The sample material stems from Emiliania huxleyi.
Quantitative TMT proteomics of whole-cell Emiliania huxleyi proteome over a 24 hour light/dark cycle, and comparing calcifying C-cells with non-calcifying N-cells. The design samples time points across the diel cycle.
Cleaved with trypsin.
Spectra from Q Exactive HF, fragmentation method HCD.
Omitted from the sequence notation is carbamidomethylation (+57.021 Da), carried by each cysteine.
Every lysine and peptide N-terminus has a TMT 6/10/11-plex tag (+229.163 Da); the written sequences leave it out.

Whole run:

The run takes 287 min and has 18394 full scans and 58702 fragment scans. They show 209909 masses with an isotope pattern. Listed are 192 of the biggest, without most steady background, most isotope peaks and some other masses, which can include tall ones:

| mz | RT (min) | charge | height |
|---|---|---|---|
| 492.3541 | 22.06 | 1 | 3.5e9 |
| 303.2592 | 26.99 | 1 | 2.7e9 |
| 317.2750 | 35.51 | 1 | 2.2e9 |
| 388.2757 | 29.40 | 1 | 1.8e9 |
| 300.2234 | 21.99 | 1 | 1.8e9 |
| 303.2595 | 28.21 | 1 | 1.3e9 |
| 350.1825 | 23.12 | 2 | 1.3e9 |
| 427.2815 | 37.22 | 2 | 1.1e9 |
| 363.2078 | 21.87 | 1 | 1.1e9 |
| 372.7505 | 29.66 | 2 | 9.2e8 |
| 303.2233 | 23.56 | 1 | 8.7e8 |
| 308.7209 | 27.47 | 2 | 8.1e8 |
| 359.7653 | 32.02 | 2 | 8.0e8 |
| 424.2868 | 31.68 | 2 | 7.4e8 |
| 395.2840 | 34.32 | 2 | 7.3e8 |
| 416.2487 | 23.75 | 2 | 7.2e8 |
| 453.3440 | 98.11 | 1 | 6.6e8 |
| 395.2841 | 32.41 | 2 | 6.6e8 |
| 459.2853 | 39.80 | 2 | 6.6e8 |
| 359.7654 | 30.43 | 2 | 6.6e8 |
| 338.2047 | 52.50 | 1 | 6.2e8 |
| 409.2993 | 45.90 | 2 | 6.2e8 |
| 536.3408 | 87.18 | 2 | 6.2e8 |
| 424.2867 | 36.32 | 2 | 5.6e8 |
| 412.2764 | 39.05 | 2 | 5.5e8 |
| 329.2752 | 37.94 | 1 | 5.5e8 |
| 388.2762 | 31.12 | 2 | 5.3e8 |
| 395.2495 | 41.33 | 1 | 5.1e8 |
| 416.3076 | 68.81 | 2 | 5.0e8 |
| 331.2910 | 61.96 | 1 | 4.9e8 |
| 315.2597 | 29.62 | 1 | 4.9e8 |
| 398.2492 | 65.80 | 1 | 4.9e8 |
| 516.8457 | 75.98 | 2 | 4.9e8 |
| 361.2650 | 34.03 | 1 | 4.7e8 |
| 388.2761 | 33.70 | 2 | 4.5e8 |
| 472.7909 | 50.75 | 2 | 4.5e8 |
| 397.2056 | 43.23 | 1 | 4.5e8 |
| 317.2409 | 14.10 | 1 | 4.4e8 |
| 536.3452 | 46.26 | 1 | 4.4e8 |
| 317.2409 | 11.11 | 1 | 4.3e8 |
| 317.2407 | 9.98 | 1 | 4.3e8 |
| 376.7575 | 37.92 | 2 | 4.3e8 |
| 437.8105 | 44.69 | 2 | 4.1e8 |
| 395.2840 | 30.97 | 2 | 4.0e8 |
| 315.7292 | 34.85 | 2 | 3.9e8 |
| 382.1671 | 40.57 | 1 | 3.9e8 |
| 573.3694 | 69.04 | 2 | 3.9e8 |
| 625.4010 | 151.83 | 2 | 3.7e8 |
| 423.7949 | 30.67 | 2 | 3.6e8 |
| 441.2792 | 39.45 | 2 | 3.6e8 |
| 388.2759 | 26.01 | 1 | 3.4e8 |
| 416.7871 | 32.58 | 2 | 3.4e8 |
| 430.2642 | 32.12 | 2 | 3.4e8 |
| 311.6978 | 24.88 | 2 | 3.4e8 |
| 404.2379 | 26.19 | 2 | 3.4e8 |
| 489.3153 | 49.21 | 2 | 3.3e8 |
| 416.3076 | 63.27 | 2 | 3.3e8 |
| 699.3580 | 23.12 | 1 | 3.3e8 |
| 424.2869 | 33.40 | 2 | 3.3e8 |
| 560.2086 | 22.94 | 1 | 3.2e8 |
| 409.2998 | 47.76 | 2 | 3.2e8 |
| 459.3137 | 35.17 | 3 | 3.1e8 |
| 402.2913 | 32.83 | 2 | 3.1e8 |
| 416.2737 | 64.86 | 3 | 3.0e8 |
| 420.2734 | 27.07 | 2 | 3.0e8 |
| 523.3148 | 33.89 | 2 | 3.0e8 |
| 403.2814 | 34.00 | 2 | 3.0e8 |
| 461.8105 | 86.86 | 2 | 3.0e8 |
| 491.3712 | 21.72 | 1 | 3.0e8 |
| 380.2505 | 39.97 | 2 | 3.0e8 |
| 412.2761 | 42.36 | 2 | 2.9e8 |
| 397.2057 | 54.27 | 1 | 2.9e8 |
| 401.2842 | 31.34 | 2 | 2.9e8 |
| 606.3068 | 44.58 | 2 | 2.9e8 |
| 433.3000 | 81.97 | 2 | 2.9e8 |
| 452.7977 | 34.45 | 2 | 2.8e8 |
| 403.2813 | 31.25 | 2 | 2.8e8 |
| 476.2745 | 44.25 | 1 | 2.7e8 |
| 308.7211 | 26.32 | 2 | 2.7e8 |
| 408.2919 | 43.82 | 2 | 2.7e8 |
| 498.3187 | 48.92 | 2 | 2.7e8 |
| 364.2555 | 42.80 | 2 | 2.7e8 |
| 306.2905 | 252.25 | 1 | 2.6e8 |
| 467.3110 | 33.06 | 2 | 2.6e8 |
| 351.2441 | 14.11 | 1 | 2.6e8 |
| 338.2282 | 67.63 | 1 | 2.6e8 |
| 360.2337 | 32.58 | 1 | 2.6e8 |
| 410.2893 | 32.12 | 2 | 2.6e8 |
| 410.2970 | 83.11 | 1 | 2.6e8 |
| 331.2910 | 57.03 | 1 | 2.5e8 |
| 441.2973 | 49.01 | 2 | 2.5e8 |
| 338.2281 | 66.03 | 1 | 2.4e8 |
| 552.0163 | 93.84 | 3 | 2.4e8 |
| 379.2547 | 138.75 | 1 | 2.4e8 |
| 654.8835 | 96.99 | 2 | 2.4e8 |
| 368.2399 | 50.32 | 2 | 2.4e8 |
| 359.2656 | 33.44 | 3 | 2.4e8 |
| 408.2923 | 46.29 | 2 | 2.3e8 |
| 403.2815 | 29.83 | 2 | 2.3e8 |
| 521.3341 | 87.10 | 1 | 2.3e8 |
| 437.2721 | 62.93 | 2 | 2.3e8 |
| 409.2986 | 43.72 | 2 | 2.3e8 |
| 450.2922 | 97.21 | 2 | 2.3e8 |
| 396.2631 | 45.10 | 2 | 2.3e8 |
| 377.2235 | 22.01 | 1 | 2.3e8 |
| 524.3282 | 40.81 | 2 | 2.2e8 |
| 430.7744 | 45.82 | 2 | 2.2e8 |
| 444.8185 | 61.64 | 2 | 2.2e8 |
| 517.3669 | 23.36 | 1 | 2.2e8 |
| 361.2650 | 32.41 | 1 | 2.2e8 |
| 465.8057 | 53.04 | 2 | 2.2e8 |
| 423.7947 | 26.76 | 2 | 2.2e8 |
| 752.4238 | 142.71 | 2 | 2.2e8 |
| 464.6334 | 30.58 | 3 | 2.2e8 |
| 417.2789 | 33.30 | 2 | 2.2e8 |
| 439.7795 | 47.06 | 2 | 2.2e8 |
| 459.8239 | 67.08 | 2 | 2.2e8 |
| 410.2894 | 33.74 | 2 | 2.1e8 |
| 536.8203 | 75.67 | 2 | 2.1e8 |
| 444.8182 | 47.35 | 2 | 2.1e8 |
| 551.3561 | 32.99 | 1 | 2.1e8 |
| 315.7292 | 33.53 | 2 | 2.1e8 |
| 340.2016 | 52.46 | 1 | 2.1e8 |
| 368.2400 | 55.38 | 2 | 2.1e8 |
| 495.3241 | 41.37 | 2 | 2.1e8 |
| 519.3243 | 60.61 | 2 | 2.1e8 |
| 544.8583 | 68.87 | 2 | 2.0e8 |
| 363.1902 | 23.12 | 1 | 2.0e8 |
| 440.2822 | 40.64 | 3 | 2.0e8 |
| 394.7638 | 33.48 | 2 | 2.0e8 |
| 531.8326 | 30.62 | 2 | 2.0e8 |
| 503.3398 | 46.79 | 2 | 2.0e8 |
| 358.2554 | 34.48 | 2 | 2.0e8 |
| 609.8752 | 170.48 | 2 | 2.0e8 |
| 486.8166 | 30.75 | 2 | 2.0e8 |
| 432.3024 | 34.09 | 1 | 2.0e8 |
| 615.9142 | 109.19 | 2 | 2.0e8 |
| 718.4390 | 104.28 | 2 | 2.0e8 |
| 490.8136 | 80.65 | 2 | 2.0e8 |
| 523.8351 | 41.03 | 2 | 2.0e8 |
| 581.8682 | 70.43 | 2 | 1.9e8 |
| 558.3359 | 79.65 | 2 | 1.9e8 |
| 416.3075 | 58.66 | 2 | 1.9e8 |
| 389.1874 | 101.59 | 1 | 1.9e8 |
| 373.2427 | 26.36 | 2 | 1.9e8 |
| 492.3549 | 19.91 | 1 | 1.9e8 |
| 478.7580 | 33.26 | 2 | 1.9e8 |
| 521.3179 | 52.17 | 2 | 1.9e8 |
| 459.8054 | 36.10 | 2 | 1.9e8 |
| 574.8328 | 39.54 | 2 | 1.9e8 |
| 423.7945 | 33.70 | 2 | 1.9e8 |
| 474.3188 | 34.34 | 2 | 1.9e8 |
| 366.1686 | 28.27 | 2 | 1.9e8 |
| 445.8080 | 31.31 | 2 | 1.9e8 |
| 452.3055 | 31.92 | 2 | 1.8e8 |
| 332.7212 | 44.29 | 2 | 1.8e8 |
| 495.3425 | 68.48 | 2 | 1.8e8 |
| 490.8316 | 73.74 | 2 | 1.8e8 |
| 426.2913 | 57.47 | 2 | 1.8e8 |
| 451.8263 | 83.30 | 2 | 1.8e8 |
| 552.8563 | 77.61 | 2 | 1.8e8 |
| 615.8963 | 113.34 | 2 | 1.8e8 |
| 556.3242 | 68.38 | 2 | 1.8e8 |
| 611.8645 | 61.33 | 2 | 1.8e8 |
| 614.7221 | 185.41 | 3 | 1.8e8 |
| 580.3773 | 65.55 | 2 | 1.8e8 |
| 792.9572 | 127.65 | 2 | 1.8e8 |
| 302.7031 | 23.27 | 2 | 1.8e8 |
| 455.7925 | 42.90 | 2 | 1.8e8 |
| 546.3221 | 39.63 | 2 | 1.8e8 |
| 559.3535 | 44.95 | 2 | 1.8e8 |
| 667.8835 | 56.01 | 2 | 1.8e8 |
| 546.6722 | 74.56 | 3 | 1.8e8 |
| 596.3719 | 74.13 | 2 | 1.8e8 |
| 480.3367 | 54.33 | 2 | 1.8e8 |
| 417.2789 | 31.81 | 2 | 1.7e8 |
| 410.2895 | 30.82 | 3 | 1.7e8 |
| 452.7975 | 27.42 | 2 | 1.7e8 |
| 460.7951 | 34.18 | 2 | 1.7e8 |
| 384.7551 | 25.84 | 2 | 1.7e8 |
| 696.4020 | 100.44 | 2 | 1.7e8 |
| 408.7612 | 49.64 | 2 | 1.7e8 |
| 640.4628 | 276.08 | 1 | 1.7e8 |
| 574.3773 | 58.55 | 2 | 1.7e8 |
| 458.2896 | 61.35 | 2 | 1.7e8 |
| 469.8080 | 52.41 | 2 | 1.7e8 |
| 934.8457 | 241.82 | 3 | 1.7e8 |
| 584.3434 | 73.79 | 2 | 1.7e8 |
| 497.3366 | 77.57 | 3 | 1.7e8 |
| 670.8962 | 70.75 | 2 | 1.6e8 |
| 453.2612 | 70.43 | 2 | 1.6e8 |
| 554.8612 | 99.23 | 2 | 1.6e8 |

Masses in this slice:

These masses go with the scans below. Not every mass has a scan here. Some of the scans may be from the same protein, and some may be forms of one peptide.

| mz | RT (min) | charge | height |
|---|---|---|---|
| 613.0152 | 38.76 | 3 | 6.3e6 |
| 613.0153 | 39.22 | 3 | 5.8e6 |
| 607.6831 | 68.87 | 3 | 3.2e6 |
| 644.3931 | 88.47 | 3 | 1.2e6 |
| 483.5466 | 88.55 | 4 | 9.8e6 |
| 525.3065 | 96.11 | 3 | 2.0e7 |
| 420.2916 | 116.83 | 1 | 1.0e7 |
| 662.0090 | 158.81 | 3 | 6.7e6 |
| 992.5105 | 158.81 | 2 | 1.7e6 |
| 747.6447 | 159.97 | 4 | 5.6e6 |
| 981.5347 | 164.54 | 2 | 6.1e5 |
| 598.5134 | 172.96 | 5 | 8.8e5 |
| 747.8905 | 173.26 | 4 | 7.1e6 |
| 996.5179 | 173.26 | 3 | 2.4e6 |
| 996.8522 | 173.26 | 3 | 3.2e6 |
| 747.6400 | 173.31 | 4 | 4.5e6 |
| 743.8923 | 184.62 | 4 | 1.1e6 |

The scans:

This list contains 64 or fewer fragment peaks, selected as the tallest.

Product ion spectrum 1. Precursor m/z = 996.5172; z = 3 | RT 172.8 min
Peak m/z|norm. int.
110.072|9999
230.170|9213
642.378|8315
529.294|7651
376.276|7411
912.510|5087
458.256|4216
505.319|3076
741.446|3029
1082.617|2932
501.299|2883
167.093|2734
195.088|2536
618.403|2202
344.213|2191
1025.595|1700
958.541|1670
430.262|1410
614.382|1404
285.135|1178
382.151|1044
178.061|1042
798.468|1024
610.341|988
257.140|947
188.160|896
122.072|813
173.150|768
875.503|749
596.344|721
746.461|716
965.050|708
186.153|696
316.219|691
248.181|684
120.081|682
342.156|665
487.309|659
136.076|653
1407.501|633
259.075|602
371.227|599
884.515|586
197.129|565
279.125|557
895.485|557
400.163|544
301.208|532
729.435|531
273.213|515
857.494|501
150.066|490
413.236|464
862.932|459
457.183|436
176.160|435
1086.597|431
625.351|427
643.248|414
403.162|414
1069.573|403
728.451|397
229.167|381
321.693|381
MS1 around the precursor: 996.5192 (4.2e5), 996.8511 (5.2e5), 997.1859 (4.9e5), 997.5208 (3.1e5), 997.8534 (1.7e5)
Peak labels: 376.276 -> y1 +K; 505.319 -> y2 +E; 618.403 -> y3 +L; 746.461 -> y4 +Q; 875.503 -> y5 +E; 344.213 -> b1 +N; 458.256 -> b2 +N; 529.294 -> b3 +A; 642.378 -> b4 +I; 741.446 -> b5 +V; 798.468 -> b6 +G; 912.510 -> b7 +N; 1025.595 -> b8 +I; 1082.617 -> b9 +G; 610.341 -> b10^2+ +H; 862.932 -> b14^2+; 487.309 -> y2-H2O; 728.451 -> y4-H2O; 729.435 -> y4-NH3; 857.494 -> y5-H2O; 958.541 -> y6-CH4SO; 1086.597 -> y7-CH4SO; 625.351 -> b4-NH3; 895.485 -> b7-NH3; 316.219 -> a1; 430.262 -> a2; 501.299 -> a3; 614.382 -> a4; 884.515 -> a7; 167.093 -> internal GH-CO; 195.088 -> internal GH; 257.140 -> internal HF-CO; 285.135 -> internal HF; 342.156 -> internal GHF; 400.163 -> internal HFD; 457.183 -> internal GHFD; 110.072 -> Imm-H; 120.081 -> Imm-F; 230.170 -> cleaved tag
Sequence: NNAIVGNIGHFDNEIQM(ox)EQLEK (prob. 99%)

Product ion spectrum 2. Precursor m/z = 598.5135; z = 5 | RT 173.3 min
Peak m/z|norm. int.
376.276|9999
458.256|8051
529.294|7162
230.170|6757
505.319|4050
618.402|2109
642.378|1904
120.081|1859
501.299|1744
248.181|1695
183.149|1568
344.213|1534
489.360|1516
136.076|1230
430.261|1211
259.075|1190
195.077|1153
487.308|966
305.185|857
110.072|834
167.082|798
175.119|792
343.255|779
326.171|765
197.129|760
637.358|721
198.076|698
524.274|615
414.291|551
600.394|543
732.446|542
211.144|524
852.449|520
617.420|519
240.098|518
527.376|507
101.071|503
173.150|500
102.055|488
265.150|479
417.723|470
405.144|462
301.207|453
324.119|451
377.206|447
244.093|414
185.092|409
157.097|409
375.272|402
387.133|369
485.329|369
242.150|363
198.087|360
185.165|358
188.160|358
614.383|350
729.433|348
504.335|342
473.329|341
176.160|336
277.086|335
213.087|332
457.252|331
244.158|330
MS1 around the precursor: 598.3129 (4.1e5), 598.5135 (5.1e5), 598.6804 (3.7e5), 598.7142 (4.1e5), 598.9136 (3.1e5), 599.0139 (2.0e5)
Peak labels: 376.276 -> y1 +K; 505.319 -> y2 +E; 618.402 -> y3 +L; 344.213 -> b1 +N; 458.256 -> b2 +N; 529.294 -> b3 +A; 642.378 -> b4 +I; 487.308 -> y2-H2O; 244.158 -> y2-H2O^2+; 600.394 -> y3-H2O; 729.433 -> y4-NH3; 430.261 -> a2; 501.299 -> a3; 614.383 -> a4; 157.097 -> internal VG; 242.150 -> internal IQ; 244.093 -> internal NE; 259.075 -> internal M(ox)E-H2O; 277.086 -> internal M(ox)E; 387.133 -> internal QM(ox)E-H2O; 405.144 -> internal QM(ox)E; 101.071 -> Imm-Q; 102.055 -> Imm-E; 110.072 -> Imm-H; 120.081 -> Imm-F; 230.170 -> cleaved tag
Sequence: NNAIVGNIGHFDNEIQM(ox)EQLEK selected as M+1 (prob. 85%)

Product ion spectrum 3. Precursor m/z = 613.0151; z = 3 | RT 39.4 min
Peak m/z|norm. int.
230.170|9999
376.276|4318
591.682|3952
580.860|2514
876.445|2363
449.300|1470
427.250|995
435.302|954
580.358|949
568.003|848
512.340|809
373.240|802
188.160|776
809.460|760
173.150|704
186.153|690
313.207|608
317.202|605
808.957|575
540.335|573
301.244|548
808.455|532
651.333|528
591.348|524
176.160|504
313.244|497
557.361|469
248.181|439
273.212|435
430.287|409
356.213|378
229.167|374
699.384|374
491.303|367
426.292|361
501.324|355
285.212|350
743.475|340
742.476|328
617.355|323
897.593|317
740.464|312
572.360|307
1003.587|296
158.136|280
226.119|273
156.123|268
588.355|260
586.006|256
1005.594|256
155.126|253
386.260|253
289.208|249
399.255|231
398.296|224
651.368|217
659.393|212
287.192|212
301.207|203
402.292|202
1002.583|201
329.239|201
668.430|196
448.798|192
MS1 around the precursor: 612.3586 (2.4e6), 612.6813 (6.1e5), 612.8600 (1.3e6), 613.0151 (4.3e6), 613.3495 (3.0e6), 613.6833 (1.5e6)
Peak labels: 376.276 -> y1 +K; 491.303 -> y2 +D; 651.333 -> y3 +C; 876.445 -> y5 +PQ; 617.355 -> y6^2+ +K; 427.250 -> b2-CH4SO; 540.335 -> b3-CH4SO; 897.593 -> b4-CH4SO; 591.682 -> precursor-CH4SO^3+; 230.170 -> cleaved tag
Sequence: M(ox)NIKPQCDK (prob. 99%)

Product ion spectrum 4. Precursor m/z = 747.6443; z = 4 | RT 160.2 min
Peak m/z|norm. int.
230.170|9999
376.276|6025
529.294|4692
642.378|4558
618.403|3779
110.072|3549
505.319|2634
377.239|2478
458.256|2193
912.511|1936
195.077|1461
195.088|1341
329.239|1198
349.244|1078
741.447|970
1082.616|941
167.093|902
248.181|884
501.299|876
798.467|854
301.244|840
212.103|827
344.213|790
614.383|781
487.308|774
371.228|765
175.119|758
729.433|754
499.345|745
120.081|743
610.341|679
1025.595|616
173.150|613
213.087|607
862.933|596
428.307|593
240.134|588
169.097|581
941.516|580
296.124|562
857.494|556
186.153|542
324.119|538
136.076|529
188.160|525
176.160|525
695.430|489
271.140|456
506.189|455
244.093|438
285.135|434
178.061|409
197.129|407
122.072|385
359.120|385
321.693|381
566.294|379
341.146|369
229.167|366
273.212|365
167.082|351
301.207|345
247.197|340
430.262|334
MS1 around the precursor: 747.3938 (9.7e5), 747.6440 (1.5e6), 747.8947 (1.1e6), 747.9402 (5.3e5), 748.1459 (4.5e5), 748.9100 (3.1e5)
Same neutral mass as scan 1, at another charge, but 13 min earlier. The peaks in common include that scan's b7, b8, b9, b10^2+, b14^2+, y1, y2 and y3.
Peak labels: 376.276 -> y1 +K; 505.319 -> y2 +E; 618.403 -> y3 +L; 344.213 -> b1 +N; 458.256 -> b2 +N; 529.294 -> b3 +A; 642.378 -> b4 +I; 741.447 -> b5 +V; 798.467 -> b6 +G; 912.511 -> b7 +N; 1025.595 -> b8 +I; 1082.616 -> b9 +G; 610.341 -> b10^2+ +H; 862.933 -> b14^2+; 487.308 -> y2-H2O; 729.433 -> y4-NH3; 857.494 -> y5-H2O; 430.262 -> a2; 501.299 -> a3; 614.383 -> a4; 167.093 -> internal GH-CO; 195.088 -> internal GH; 244.093 -> internal NE; 271.140 -> internal VGN; 285.135 -> internal HF; 359.120 -> internal DNE; 506.189 -> internal FDNE; 110.072 -> Imm-H; 120.081 -> Imm-F; 230.170 -> cleaved tag
Sequence: NNAIVGNIGHFDNEIQM(ox)EQLEK (prob. 90%)

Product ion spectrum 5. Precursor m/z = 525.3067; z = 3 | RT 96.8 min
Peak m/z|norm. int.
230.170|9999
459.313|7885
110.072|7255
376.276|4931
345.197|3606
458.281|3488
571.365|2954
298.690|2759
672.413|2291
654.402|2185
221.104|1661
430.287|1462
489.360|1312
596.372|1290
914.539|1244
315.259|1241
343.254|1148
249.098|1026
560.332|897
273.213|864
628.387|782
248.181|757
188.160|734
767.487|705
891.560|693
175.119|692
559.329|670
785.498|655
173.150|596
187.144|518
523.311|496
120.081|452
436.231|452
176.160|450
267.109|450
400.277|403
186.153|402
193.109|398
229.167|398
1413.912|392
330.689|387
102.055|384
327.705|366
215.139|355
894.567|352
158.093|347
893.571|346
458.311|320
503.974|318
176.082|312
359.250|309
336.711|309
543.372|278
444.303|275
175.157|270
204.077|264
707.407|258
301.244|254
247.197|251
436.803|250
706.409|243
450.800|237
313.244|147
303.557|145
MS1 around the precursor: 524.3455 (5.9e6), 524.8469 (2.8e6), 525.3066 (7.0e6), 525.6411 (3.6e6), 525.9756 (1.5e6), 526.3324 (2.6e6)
Peak labels: 376.276 -> y1 +K; 523.311 -> y2 +M(ox); 330.689 -> y3^2+ +H; 345.197 -> b1 +D; 458.281 -> b2 +I; 571.365 -> b3 +I; 672.413 -> b4 +T; 785.498 -> b5 +L; 914.539 -> b6 +E; 359.250 -> y1-NH3; 459.313 -> y2-CH4SO; 596.372 -> y3-CH4SO; 298.690 -> y3-CH4SO^2+; 654.402 -> b4-H2O; 767.487 -> b5-H2O; 430.287 -> a2; 543.372 -> a3; 503.974 -> precursor-CH4SO^3+; 187.144 -> internal IT-CO; 215.139 -> internal IT; 249.098 -> internal EH-H2O; 267.109 -> internal EH; 102.055 -> Imm-E; 110.072 -> Imm-H; 230.170 -> cleaved tag
Sequence: DIITLEHM(ox)K (prob. 99%)

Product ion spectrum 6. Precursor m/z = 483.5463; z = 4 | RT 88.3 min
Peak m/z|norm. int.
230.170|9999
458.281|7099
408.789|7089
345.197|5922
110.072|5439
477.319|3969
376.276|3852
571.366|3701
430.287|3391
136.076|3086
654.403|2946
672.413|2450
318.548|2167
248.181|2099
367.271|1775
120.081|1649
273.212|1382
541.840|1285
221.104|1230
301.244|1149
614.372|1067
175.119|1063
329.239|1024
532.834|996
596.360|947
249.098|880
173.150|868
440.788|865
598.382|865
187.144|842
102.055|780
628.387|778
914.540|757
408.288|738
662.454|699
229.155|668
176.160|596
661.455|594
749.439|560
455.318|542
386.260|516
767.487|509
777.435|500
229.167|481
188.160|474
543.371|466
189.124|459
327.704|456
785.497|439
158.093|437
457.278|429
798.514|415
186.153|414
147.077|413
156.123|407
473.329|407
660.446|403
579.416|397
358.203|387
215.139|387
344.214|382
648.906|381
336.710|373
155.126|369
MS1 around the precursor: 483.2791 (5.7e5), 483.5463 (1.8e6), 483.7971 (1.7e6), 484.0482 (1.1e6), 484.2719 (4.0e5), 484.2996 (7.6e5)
Compared with scan 5, this peptide measures about 357.26 Da heavier. The peaks in common include scan 5's b1, b2, b3, b4, b5, b6 and y1.
Peak labels: 376.276 -> y1 +K; 367.271 -> y2^2+ +K; 440.788 -> y3^2+ +M(ox); 345.197 -> b1 +D; 458.281 -> b2 +I; 571.366 -> b3 +I; 672.413 -> b4 +T; 785.497 -> b5 +L; 914.540 -> b6 +E; 408.789 -> y3-CH4SO^2+; 654.403 -> b4-H2O; 767.487 -> b5-H2O; 430.287 -> a2; 543.371 -> a3; 187.144 -> internal IT-CO; 215.139 -> internal IT; 102.055 -> Imm-E; 110.072 -> Imm-H; 230.170 -> cleaved tag
Sequence: DIITLEHM(ox)KK (prob. 99%)

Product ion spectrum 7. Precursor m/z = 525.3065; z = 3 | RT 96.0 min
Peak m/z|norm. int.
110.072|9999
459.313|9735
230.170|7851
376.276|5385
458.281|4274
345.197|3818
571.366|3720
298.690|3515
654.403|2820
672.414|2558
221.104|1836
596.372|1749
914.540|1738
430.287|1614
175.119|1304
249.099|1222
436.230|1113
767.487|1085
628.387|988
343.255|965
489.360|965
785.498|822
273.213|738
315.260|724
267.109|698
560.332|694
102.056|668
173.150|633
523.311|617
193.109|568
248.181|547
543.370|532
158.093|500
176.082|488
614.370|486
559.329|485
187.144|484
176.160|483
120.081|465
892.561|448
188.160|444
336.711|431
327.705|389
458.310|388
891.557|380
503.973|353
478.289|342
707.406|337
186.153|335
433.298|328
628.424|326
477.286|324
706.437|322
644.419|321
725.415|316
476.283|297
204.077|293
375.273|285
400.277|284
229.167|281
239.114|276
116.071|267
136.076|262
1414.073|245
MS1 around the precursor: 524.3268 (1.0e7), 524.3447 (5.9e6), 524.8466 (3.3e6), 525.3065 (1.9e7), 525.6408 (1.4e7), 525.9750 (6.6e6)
Same precursor as scan 5. The peaks in common include scan 5's b1, b2, b3, b4, b5, b6, y1 and y2.
Peak labels: 376.276 -> y1 +K; 523.311 -> y2 +M(ox); 345.197 -> b1 +D; 458.281 -> b2 +I; 571.366 -> b3 +I; 672.414 -> b4 +T; 785.498 -> b5 +L; 914.540 -> b6 +E; 459.313 -> y2-CH4SO; 596.372 -> y3-CH4SO; 725.415 -> y4-CH4SO; 654.403 -> b4-H2O; 767.487 -> b5-H2O; 430.287 -> a2; 543.370 -> a3; 644.419 -> a4; 503.973 -> precursor-CH4SO^3+; 239.114 -> internal EH-CO; 249.099 -> internal EH-H2O; 267.109 -> internal EH; 102.056 -> Imm-E; 110.072 -> Imm-H; 230.170 -> cleaved tag
Sequence: DIITLEHM(ox)K (prob. 99%)

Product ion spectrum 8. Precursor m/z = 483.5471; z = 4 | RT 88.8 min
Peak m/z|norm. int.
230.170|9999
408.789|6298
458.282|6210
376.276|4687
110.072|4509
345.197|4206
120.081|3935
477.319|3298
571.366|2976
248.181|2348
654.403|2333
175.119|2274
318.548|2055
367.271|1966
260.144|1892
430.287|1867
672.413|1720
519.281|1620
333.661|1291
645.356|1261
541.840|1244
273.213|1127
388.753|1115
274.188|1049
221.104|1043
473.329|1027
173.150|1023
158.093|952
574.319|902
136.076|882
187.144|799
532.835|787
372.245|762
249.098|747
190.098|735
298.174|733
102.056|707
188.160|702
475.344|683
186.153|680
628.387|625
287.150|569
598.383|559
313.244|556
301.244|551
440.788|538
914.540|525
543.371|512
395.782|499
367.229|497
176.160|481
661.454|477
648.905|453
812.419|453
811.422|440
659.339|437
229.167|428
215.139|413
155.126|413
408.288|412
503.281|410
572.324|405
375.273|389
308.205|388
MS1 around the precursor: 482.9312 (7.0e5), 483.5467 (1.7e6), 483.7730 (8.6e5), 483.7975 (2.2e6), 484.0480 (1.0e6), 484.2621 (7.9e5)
The same precursor as scan 6. Recurring here: scan 6's b1, b2, b3, b4, b6, y1, y2^2+ and y3^2+.
Peak labels: 376.276 -> y1 +K; 367.271 -> y2^2+ +K; 440.788 -> y3^2+ +M(ox); 345.197 -> b1 +D; 458.282 -> b2 +I; 571.366 -> b3 +I; 672.413 -> b4 +T; 914.540 -> b6 +LE; 408.789 -> y3-CH4SO^2+; 654.403 -> b4-H2O; 430.287 -> a2; 543.371 -> a3; 102.056 -> Imm-E; 110.072 -> Imm-H; 230.170 -> cleaved tag
Sequence: DIITLEHM(ox)KK (prob. 99%)

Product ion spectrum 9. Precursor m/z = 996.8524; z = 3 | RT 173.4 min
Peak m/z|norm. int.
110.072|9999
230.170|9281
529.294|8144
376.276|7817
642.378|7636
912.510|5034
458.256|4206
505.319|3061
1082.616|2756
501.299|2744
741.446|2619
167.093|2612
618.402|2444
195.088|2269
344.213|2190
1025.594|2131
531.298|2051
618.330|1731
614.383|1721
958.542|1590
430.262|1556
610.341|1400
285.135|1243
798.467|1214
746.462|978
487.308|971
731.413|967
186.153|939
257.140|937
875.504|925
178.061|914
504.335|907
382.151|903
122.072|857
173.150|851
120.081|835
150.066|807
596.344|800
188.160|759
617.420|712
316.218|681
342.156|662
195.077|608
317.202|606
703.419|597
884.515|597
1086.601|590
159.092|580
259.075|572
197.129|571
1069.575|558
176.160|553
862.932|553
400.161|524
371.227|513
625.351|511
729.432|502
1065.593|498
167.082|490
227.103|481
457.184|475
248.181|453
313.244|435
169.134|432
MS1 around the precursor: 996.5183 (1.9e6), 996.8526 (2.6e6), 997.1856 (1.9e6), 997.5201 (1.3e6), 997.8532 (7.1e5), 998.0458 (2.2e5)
Peak labels: 376.276 -> y1 +K; 505.319 -> y2 +E; 618.402 -> y3 +L; 746.462 -> y4 +Q; 875.504 -> y5 +E; 344.213 -> b1 +N; 458.256 -> b2 +N; 529.294 -> b3 +A; 642.378 -> b4 +I; 741.446 -> b5 +V; 798.467 -> b6 +G; 912.510 -> b7 +N; 1025.594 -> b8 +I; 1082.616 -> b9 +G; 610.341 -> b10^2+ +H; 862.932 -> b14^2+; 487.308 -> y2-H2O; 729.432 -> y4-NH3; 958.542 -> y6-CH4SO; 1086.601 -> y7-CH4SO; 625.351 -> b4-NH3; 1065.593 -> b9-NH3; 316.218 -> a1; 430.262 -> a2; 501.299 -> a3; 614.383 -> a4; 884.515 -> a7; 167.093 -> internal GH-CO; 195.088 -> internal GH; 257.140 -> internal HF-CO; 285.135 -> internal HF; 342.156 -> internal GHF; 400.161 -> internal HFD; 457.184 -> internal GHFD; 110.072 -> Imm-H; 120.081 -> Imm-F; 230.170 -> cleaved tag
Sequence: NNAIVGNIGHFDNEIQM(ox)EQLEK selected as M+1 (prob. 99%)

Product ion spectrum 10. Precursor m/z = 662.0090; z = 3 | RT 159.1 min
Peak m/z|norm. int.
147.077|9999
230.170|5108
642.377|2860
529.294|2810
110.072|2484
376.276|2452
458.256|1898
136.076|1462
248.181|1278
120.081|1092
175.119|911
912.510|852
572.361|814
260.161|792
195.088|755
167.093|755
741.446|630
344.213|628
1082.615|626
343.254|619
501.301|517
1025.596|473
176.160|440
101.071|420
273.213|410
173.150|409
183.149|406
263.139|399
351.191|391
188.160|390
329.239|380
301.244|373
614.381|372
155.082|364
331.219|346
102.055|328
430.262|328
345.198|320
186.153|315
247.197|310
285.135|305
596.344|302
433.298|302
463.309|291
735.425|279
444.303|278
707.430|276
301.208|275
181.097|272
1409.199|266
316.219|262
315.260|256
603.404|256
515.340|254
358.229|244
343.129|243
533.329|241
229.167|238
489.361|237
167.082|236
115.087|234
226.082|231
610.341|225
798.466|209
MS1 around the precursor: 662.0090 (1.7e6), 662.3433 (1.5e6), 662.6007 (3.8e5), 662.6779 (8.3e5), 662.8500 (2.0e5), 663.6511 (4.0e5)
Compared with scan 1, this peptide measures about 1003.52 Da lighter. Shared peaks include that scan's b3, b4, b5, b6, b7, b8, b9 and b10^2+.
Peak labels: 147.077 -> y1 +Q; 260.161 -> y2 +I; 344.213 -> b1 +N; 458.256 -> b2 +N; 529.294 -> b3 +A; 642.377 -> b4 +I; 741.446 -> b5 +V; 798.466 -> b6 +G; 912.510 -> b7 +N; 1025.596 -> b8 +I; 1082.615 -> b9 +G; 610.341 -> b10^2+ +H; 316.219 -> a1; 430.262 -> a2; 501.301 -> a3; 614.381 -> a4; 167.093 -> internal GH-CO; 195.088 -> internal GH; 285.135 -> internal HF; 101.071 -> Imm-Q; 102.055 -> Imm-E; 110.072 -> Imm-H; 120.081 -> Imm-F; 230.170 -> cleaved tag
Sequence: NNAIVGNIGHFDNEIQ (prob. 99%)

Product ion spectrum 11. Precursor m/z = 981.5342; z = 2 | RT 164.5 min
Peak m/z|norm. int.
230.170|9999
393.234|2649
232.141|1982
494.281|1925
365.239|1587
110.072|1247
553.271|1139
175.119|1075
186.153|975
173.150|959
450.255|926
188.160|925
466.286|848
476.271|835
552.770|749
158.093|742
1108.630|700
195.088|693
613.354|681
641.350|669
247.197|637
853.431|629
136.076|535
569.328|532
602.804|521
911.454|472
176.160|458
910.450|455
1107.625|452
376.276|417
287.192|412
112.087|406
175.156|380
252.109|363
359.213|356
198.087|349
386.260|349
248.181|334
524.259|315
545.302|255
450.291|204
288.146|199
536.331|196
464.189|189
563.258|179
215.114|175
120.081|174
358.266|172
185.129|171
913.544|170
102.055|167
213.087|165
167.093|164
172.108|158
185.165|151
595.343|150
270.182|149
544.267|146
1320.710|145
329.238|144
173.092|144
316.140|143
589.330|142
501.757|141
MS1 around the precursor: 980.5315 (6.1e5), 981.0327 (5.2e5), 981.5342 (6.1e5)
Peak labels: 175.119 -> y1 +R; 232.141 -> y2 +G; 545.302 -> y5 +LAE; 913.544 -> y9; 1107.625 -> y11 +GH; 393.234 -> b1 +Y; 494.281 -> b2 +T; 641.350 -> b3 +F; 853.431 -> b5 +PD; 910.450 -> b6 +G; 552.770 -> b8^2+ +HG; 158.093 -> y1-NH3; 215.114 -> y2-NH3; 476.271 -> b2-H2O; 365.239 -> a1; 466.286 -> a2; 613.354 -> a3; 167.093 -> internal GH-CO; 185.129 -> internal LA; 195.088 -> internal GH; 213.087 -> internal PD; 252.109 -> internal GHG; 270.182 -> internal GVI; 464.189 -> internal PDGHG; 563.258 -> internal PDGHGV; 102.055 -> Imm-E; 110.072 -> Imm-H; 112.087 -> Imm-R-NH3; 120.081 -> Imm-F; 136.076 -> Imm-Y; 230.170 -> cleaved tag; 553.271 -> b8^2+ isotope; 911.454 -> b6 isotope; 1108.630 -> y11 isotope
Sequence: YTFPDGHGVIVLAEGR selected as M+2 (prob. 99%)

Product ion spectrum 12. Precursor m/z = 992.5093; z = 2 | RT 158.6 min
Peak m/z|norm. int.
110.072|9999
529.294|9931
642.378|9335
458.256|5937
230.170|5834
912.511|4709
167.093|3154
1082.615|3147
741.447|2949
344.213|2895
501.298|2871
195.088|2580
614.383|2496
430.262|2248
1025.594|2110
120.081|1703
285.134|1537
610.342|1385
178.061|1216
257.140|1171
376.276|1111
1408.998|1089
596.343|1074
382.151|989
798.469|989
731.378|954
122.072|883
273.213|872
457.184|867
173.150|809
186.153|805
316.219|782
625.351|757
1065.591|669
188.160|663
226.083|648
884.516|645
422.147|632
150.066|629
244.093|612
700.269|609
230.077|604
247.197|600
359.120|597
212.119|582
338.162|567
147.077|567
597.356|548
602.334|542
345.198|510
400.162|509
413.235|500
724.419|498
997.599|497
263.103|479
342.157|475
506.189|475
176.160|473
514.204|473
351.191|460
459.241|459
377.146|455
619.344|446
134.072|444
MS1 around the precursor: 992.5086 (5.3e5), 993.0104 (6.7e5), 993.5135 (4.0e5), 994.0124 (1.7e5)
Same neutral mass as scan 10, in a different charge state and at about the same time. Shared peaks include that scan's b4, b5, b6, b7, b8, b9, b10^2+ and y1.
Peak labels: 147.077 -> y1 +Q; 344.213 -> b1 +N; 458.256 -> b2 +N; 529.294 -> b3 +A; 642.378 -> b4 +I; 741.447 -> b5 +V; 798.469 -> b6 +G; 912.511 -> b7 +N; 1025.594 -> b8 +I; 1082.615 -> b9 +G; 610.342 -> b10^2+ +H; 625.351 -> b4-NH3; 724.419 -> b5-NH3; 1065.591 -> b9-NH3; 316.219 -> a1; 430.262 -> a2; 501.298 -> a3; 614.383 -> a4; 884.516 -> a7; 997.599 -> a8; 167.093 -> internal GH-CO; 195.088 -> internal GH; 226.083 -> internal NE-H2O; 230.077 -> internal DN; 244.093 -> internal NE; 257.140 -> internal HF-CO; 263.103 -> internal FD; 285.134 -> internal HF; 342.157 -> internal GHF; 359.120 -> internal DNE; 377.146 -> internal FDN; 400.162 -> internal HFD; 457.184 -> internal GHFD; 506.189 -> internal FDNE; 514.204 -> internal HFDN; 110.072 -> Imm-H; 120.081 -> Imm-F; 230.170 -> cleaved tag
Sequence: NNAIVGNIGHFDNEIQ (prob. 99%)

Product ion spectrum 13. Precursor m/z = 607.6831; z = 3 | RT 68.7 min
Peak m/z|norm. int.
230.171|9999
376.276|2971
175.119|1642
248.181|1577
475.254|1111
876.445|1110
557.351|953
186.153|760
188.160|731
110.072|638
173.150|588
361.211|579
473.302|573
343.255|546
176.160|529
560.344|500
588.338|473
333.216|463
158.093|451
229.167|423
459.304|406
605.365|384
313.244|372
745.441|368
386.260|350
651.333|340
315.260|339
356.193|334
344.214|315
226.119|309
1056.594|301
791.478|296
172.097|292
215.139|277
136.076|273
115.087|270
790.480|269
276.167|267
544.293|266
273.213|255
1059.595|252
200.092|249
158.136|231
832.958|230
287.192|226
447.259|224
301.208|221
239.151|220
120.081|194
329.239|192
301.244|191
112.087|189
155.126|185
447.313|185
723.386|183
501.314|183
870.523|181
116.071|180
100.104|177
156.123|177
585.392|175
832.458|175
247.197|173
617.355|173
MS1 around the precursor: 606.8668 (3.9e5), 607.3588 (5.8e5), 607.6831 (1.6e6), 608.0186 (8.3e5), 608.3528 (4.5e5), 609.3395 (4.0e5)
Against scan 3, this peptide measures about 16.00 Da lighter. The peaks in common include scan 3's y1, y3, y5 and y6^2+.
Peak labels: 376.276 -> y1 +K; 651.333 -> y3 +CD; 876.445 -> y5 +PQ; 617.355 -> y6^2+ +K; 361.211 -> b1 +M; 475.254 -> b2 +N; 588.338 -> b3 +I; 473.302 -> b4^2+ +K; 723.386 -> b8^2+; 333.216 -> a1; 447.259 -> a2; 560.344 -> a3; 585.392 -> internal NIK; 230.171 -> cleaved tag
Sequence: MNIKPQCDK (prob. 99%)

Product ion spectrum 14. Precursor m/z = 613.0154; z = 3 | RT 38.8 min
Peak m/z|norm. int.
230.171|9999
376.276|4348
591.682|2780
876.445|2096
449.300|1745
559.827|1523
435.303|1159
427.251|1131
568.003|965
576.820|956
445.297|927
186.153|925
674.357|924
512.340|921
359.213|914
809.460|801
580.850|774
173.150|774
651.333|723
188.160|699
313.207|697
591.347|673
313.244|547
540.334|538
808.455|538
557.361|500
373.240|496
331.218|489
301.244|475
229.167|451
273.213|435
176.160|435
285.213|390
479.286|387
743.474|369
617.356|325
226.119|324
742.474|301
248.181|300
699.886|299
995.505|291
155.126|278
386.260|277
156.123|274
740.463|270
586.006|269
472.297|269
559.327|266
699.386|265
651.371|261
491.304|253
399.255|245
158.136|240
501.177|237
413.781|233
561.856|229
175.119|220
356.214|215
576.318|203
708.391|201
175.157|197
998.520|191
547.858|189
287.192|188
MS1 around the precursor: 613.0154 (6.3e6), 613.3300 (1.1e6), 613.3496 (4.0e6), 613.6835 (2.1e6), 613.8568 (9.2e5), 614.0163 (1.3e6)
Same precursor as scan 3. Recurring here: scan 3's y1, y2, y3, y5 and y6^2+.
Peak labels: 376.276 -> y1 +K; 491.304 -> y2 +D; 651.333 -> y3 +C; 876.445 -> y5 +PQ; 617.356 -> y6^2+ +K; 427.251 -> b2-CH4SO; 540.334 -> b3-CH4SO; 472.297 -> b4-H2O^2+; 591.682 -> precursor-CH4SO^3+; 230.171 -> cleaved tag
Sequence: M(ox)NIKPQCDK (prob. 99%)

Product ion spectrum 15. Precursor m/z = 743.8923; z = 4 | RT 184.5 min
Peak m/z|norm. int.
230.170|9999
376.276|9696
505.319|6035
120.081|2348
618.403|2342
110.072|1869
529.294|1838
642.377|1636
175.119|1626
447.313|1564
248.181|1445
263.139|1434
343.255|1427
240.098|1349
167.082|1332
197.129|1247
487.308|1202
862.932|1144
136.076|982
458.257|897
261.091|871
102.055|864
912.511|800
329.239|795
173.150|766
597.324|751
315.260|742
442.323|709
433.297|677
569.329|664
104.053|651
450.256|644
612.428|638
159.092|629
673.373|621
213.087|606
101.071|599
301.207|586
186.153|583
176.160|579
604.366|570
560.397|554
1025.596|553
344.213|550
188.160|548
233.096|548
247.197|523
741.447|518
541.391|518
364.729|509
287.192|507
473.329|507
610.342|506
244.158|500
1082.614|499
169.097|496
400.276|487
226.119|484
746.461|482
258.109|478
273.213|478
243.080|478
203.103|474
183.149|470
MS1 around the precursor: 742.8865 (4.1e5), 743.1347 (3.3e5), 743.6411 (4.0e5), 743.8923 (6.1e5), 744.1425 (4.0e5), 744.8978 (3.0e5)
Peak labels: 376.276 -> y1 +K; 505.319 -> y2 +E; 618.403 -> y3 +L; 746.461 -> y4 +Q; 344.213 -> b1 +N; 458.257 -> b2 +N; 529.294 -> b3 +A; 642.377 -> b4 +I; 741.447 -> b5 +V; 912.511 -> b7 +GN; 1025.596 -> b8 +I; 1082.614 -> b9 +G; 610.342 -> b10^2+ +H; 862.932 -> b14^2+; 487.308 -> y2-H2O; 244.158 -> y2-H2O^2+; 364.729 -> y4-H2O^2+; 233.096 -> internal ME-CO; 240.098 -> internal EQ-H2O; 243.080 -> internal ME-H2O; 258.109 -> internal EQ; 261.091 -> internal ME; 101.071 -> Imm-Q; 102.055 -> Imm-E; 104.053 -> Imm-M; 110.072 -> Imm-H; 120.081 -> Imm-F; 230.170 -> cleaved tag
Sequence: NNAIVGNIGHFDNEIQMEQLEK selected as M+1 (prob. 99%)

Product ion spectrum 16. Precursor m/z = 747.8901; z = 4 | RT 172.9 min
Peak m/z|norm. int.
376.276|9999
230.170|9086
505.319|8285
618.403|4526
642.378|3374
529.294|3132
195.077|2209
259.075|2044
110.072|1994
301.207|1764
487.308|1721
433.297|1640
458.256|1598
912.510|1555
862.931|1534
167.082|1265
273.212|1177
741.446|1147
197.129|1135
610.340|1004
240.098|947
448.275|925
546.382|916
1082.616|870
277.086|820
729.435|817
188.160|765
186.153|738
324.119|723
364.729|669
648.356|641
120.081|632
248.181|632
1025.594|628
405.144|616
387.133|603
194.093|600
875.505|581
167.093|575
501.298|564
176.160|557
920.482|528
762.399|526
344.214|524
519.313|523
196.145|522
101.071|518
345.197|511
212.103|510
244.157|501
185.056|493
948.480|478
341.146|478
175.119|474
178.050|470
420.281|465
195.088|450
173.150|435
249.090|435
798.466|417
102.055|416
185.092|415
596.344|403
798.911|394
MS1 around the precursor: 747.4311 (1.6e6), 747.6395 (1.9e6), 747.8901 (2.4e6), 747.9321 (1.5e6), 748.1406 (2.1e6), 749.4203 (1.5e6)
Peak labels: 376.276 -> y1 +K; 505.319 -> y2 +E; 618.403 -> y3 +L; 875.505 -> y5 +EQ; 344.214 -> b1 +N; 458.256 -> b2 +N; 529.294 -> b3 +A; 642.378 -> b4 +I; 741.446 -> b5 +V; 798.466 -> b6 +G; 912.510 -> b7 +N; 1025.594 -> b8 +I; 1082.616 -> b9 +G; 610.340 -> b10^2+ +H; 862.931 -> b14^2+; 487.308 -> y2-H2O; 244.157 -> y2-H2O^2+; 729.435 -> y4-NH3; 364.729 -> y4-H2O^2+; 501.298 -> a3; 167.093 -> internal GH-CO; 195.088 -> internal GH; 249.090 -> internal M(ox)E-CO; 259.075 -> internal M(ox)E-H2O; 277.086 -> internal M(ox)E; 387.133 -> internal QM(ox)E-H2O; 405.144 -> internal QM(ox)E; 101.071 -> Imm-Q; 102.055 -> Imm-E; 110.072 -> Imm-H; 120.081 -> Imm-F; 230.170 -> cleaved tag
Sequence: NNAIVGNIGHFDNEIQM(ox)EQLEK selected as M+1 (prob. 99%)

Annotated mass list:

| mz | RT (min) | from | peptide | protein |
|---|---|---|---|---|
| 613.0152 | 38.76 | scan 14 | M(ox)NIKPQCDK | Adenosylhomocysteinase (A0A6V2YQE6) |
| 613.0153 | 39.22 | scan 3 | M(ox)NIKPQCDK | Adenosylhomocysteinase (A0A6V2YQE6) |
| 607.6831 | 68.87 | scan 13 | MNIKPQCDK | Adenosylhomocysteinase (A0A6V2YQE6) |
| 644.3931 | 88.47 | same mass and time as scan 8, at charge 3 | DIITLEHM(ox)KK | Adenosylhomocysteinase (A0A6V2YQE6) |
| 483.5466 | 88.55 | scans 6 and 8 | DIITLEHM(ox)KK | Adenosylhomocysteinase (A0A6V2YQE6) |
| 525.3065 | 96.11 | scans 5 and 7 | DIITLEHM(ox)K | Adenosylhomocysteinase (A0A6V2YQE6) |
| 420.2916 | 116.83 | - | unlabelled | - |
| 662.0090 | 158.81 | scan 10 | NNAIVGNIGHFDNEIQ | Adenosylhomocysteinase (A0A6V2YQE6) |
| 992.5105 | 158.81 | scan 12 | NNAIVGNIGHFDNEIQ | Adenosylhomocysteinase (A0A6V2YQE6) |
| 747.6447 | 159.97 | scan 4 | NNAIVGNIGHFDNEIQM(ox)EQLEK | Adenosylhomocysteinase (A0A6V2YQE6) |
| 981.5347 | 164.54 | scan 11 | YTFPDGHGVIVLAEGR selected as M+2 | Adenosylhomocysteinase (A0A6V2YQE6) |
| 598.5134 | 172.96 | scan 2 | NNAIVGNIGHFDNEIQM(ox)EQLEK selected as M+1 | Adenosylhomocysteinase (A0A6V2YQE6) |
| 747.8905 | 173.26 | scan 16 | NNAIVGNIGHFDNEIQM(ox)EQLEK selected as M+1 | Adenosylhomocysteinase (A0A6V2YQE6) |
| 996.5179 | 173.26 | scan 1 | NNAIVGNIGHFDNEIQM(ox)EQLEK | Adenosylhomocysteinase (A0A6V2YQE6) |
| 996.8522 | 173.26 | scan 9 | NNAIVGNIGHFDNEIQM(ox)EQLEK selected as M+1 | Adenosylhomocysteinase (A0A6V2YQE6) |
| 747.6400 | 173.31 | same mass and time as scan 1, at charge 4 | NNAIVGNIGHFDNEIQM(ox)EQLEK | Adenosylhomocysteinase (A0A6V2YQE6) |
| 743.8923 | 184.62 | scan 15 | NNAIVGNIGHFDNEIQMEQLEK selected as M+1 | Adenosylhomocysteinase (A0A6V2YQE6) |

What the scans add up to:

- Scans 1, 2, 3, 4, 5, 6, 7, 8, 9, 10, 11, 12, 13, 14, 15 and 16: 6 peptides of Adenosylhomocysteinase (EHUX00137_LOCUS45828, A0A6V2YQE6). These scans cover residues 353-362, 365-386 and 391-415 of its 513 residues.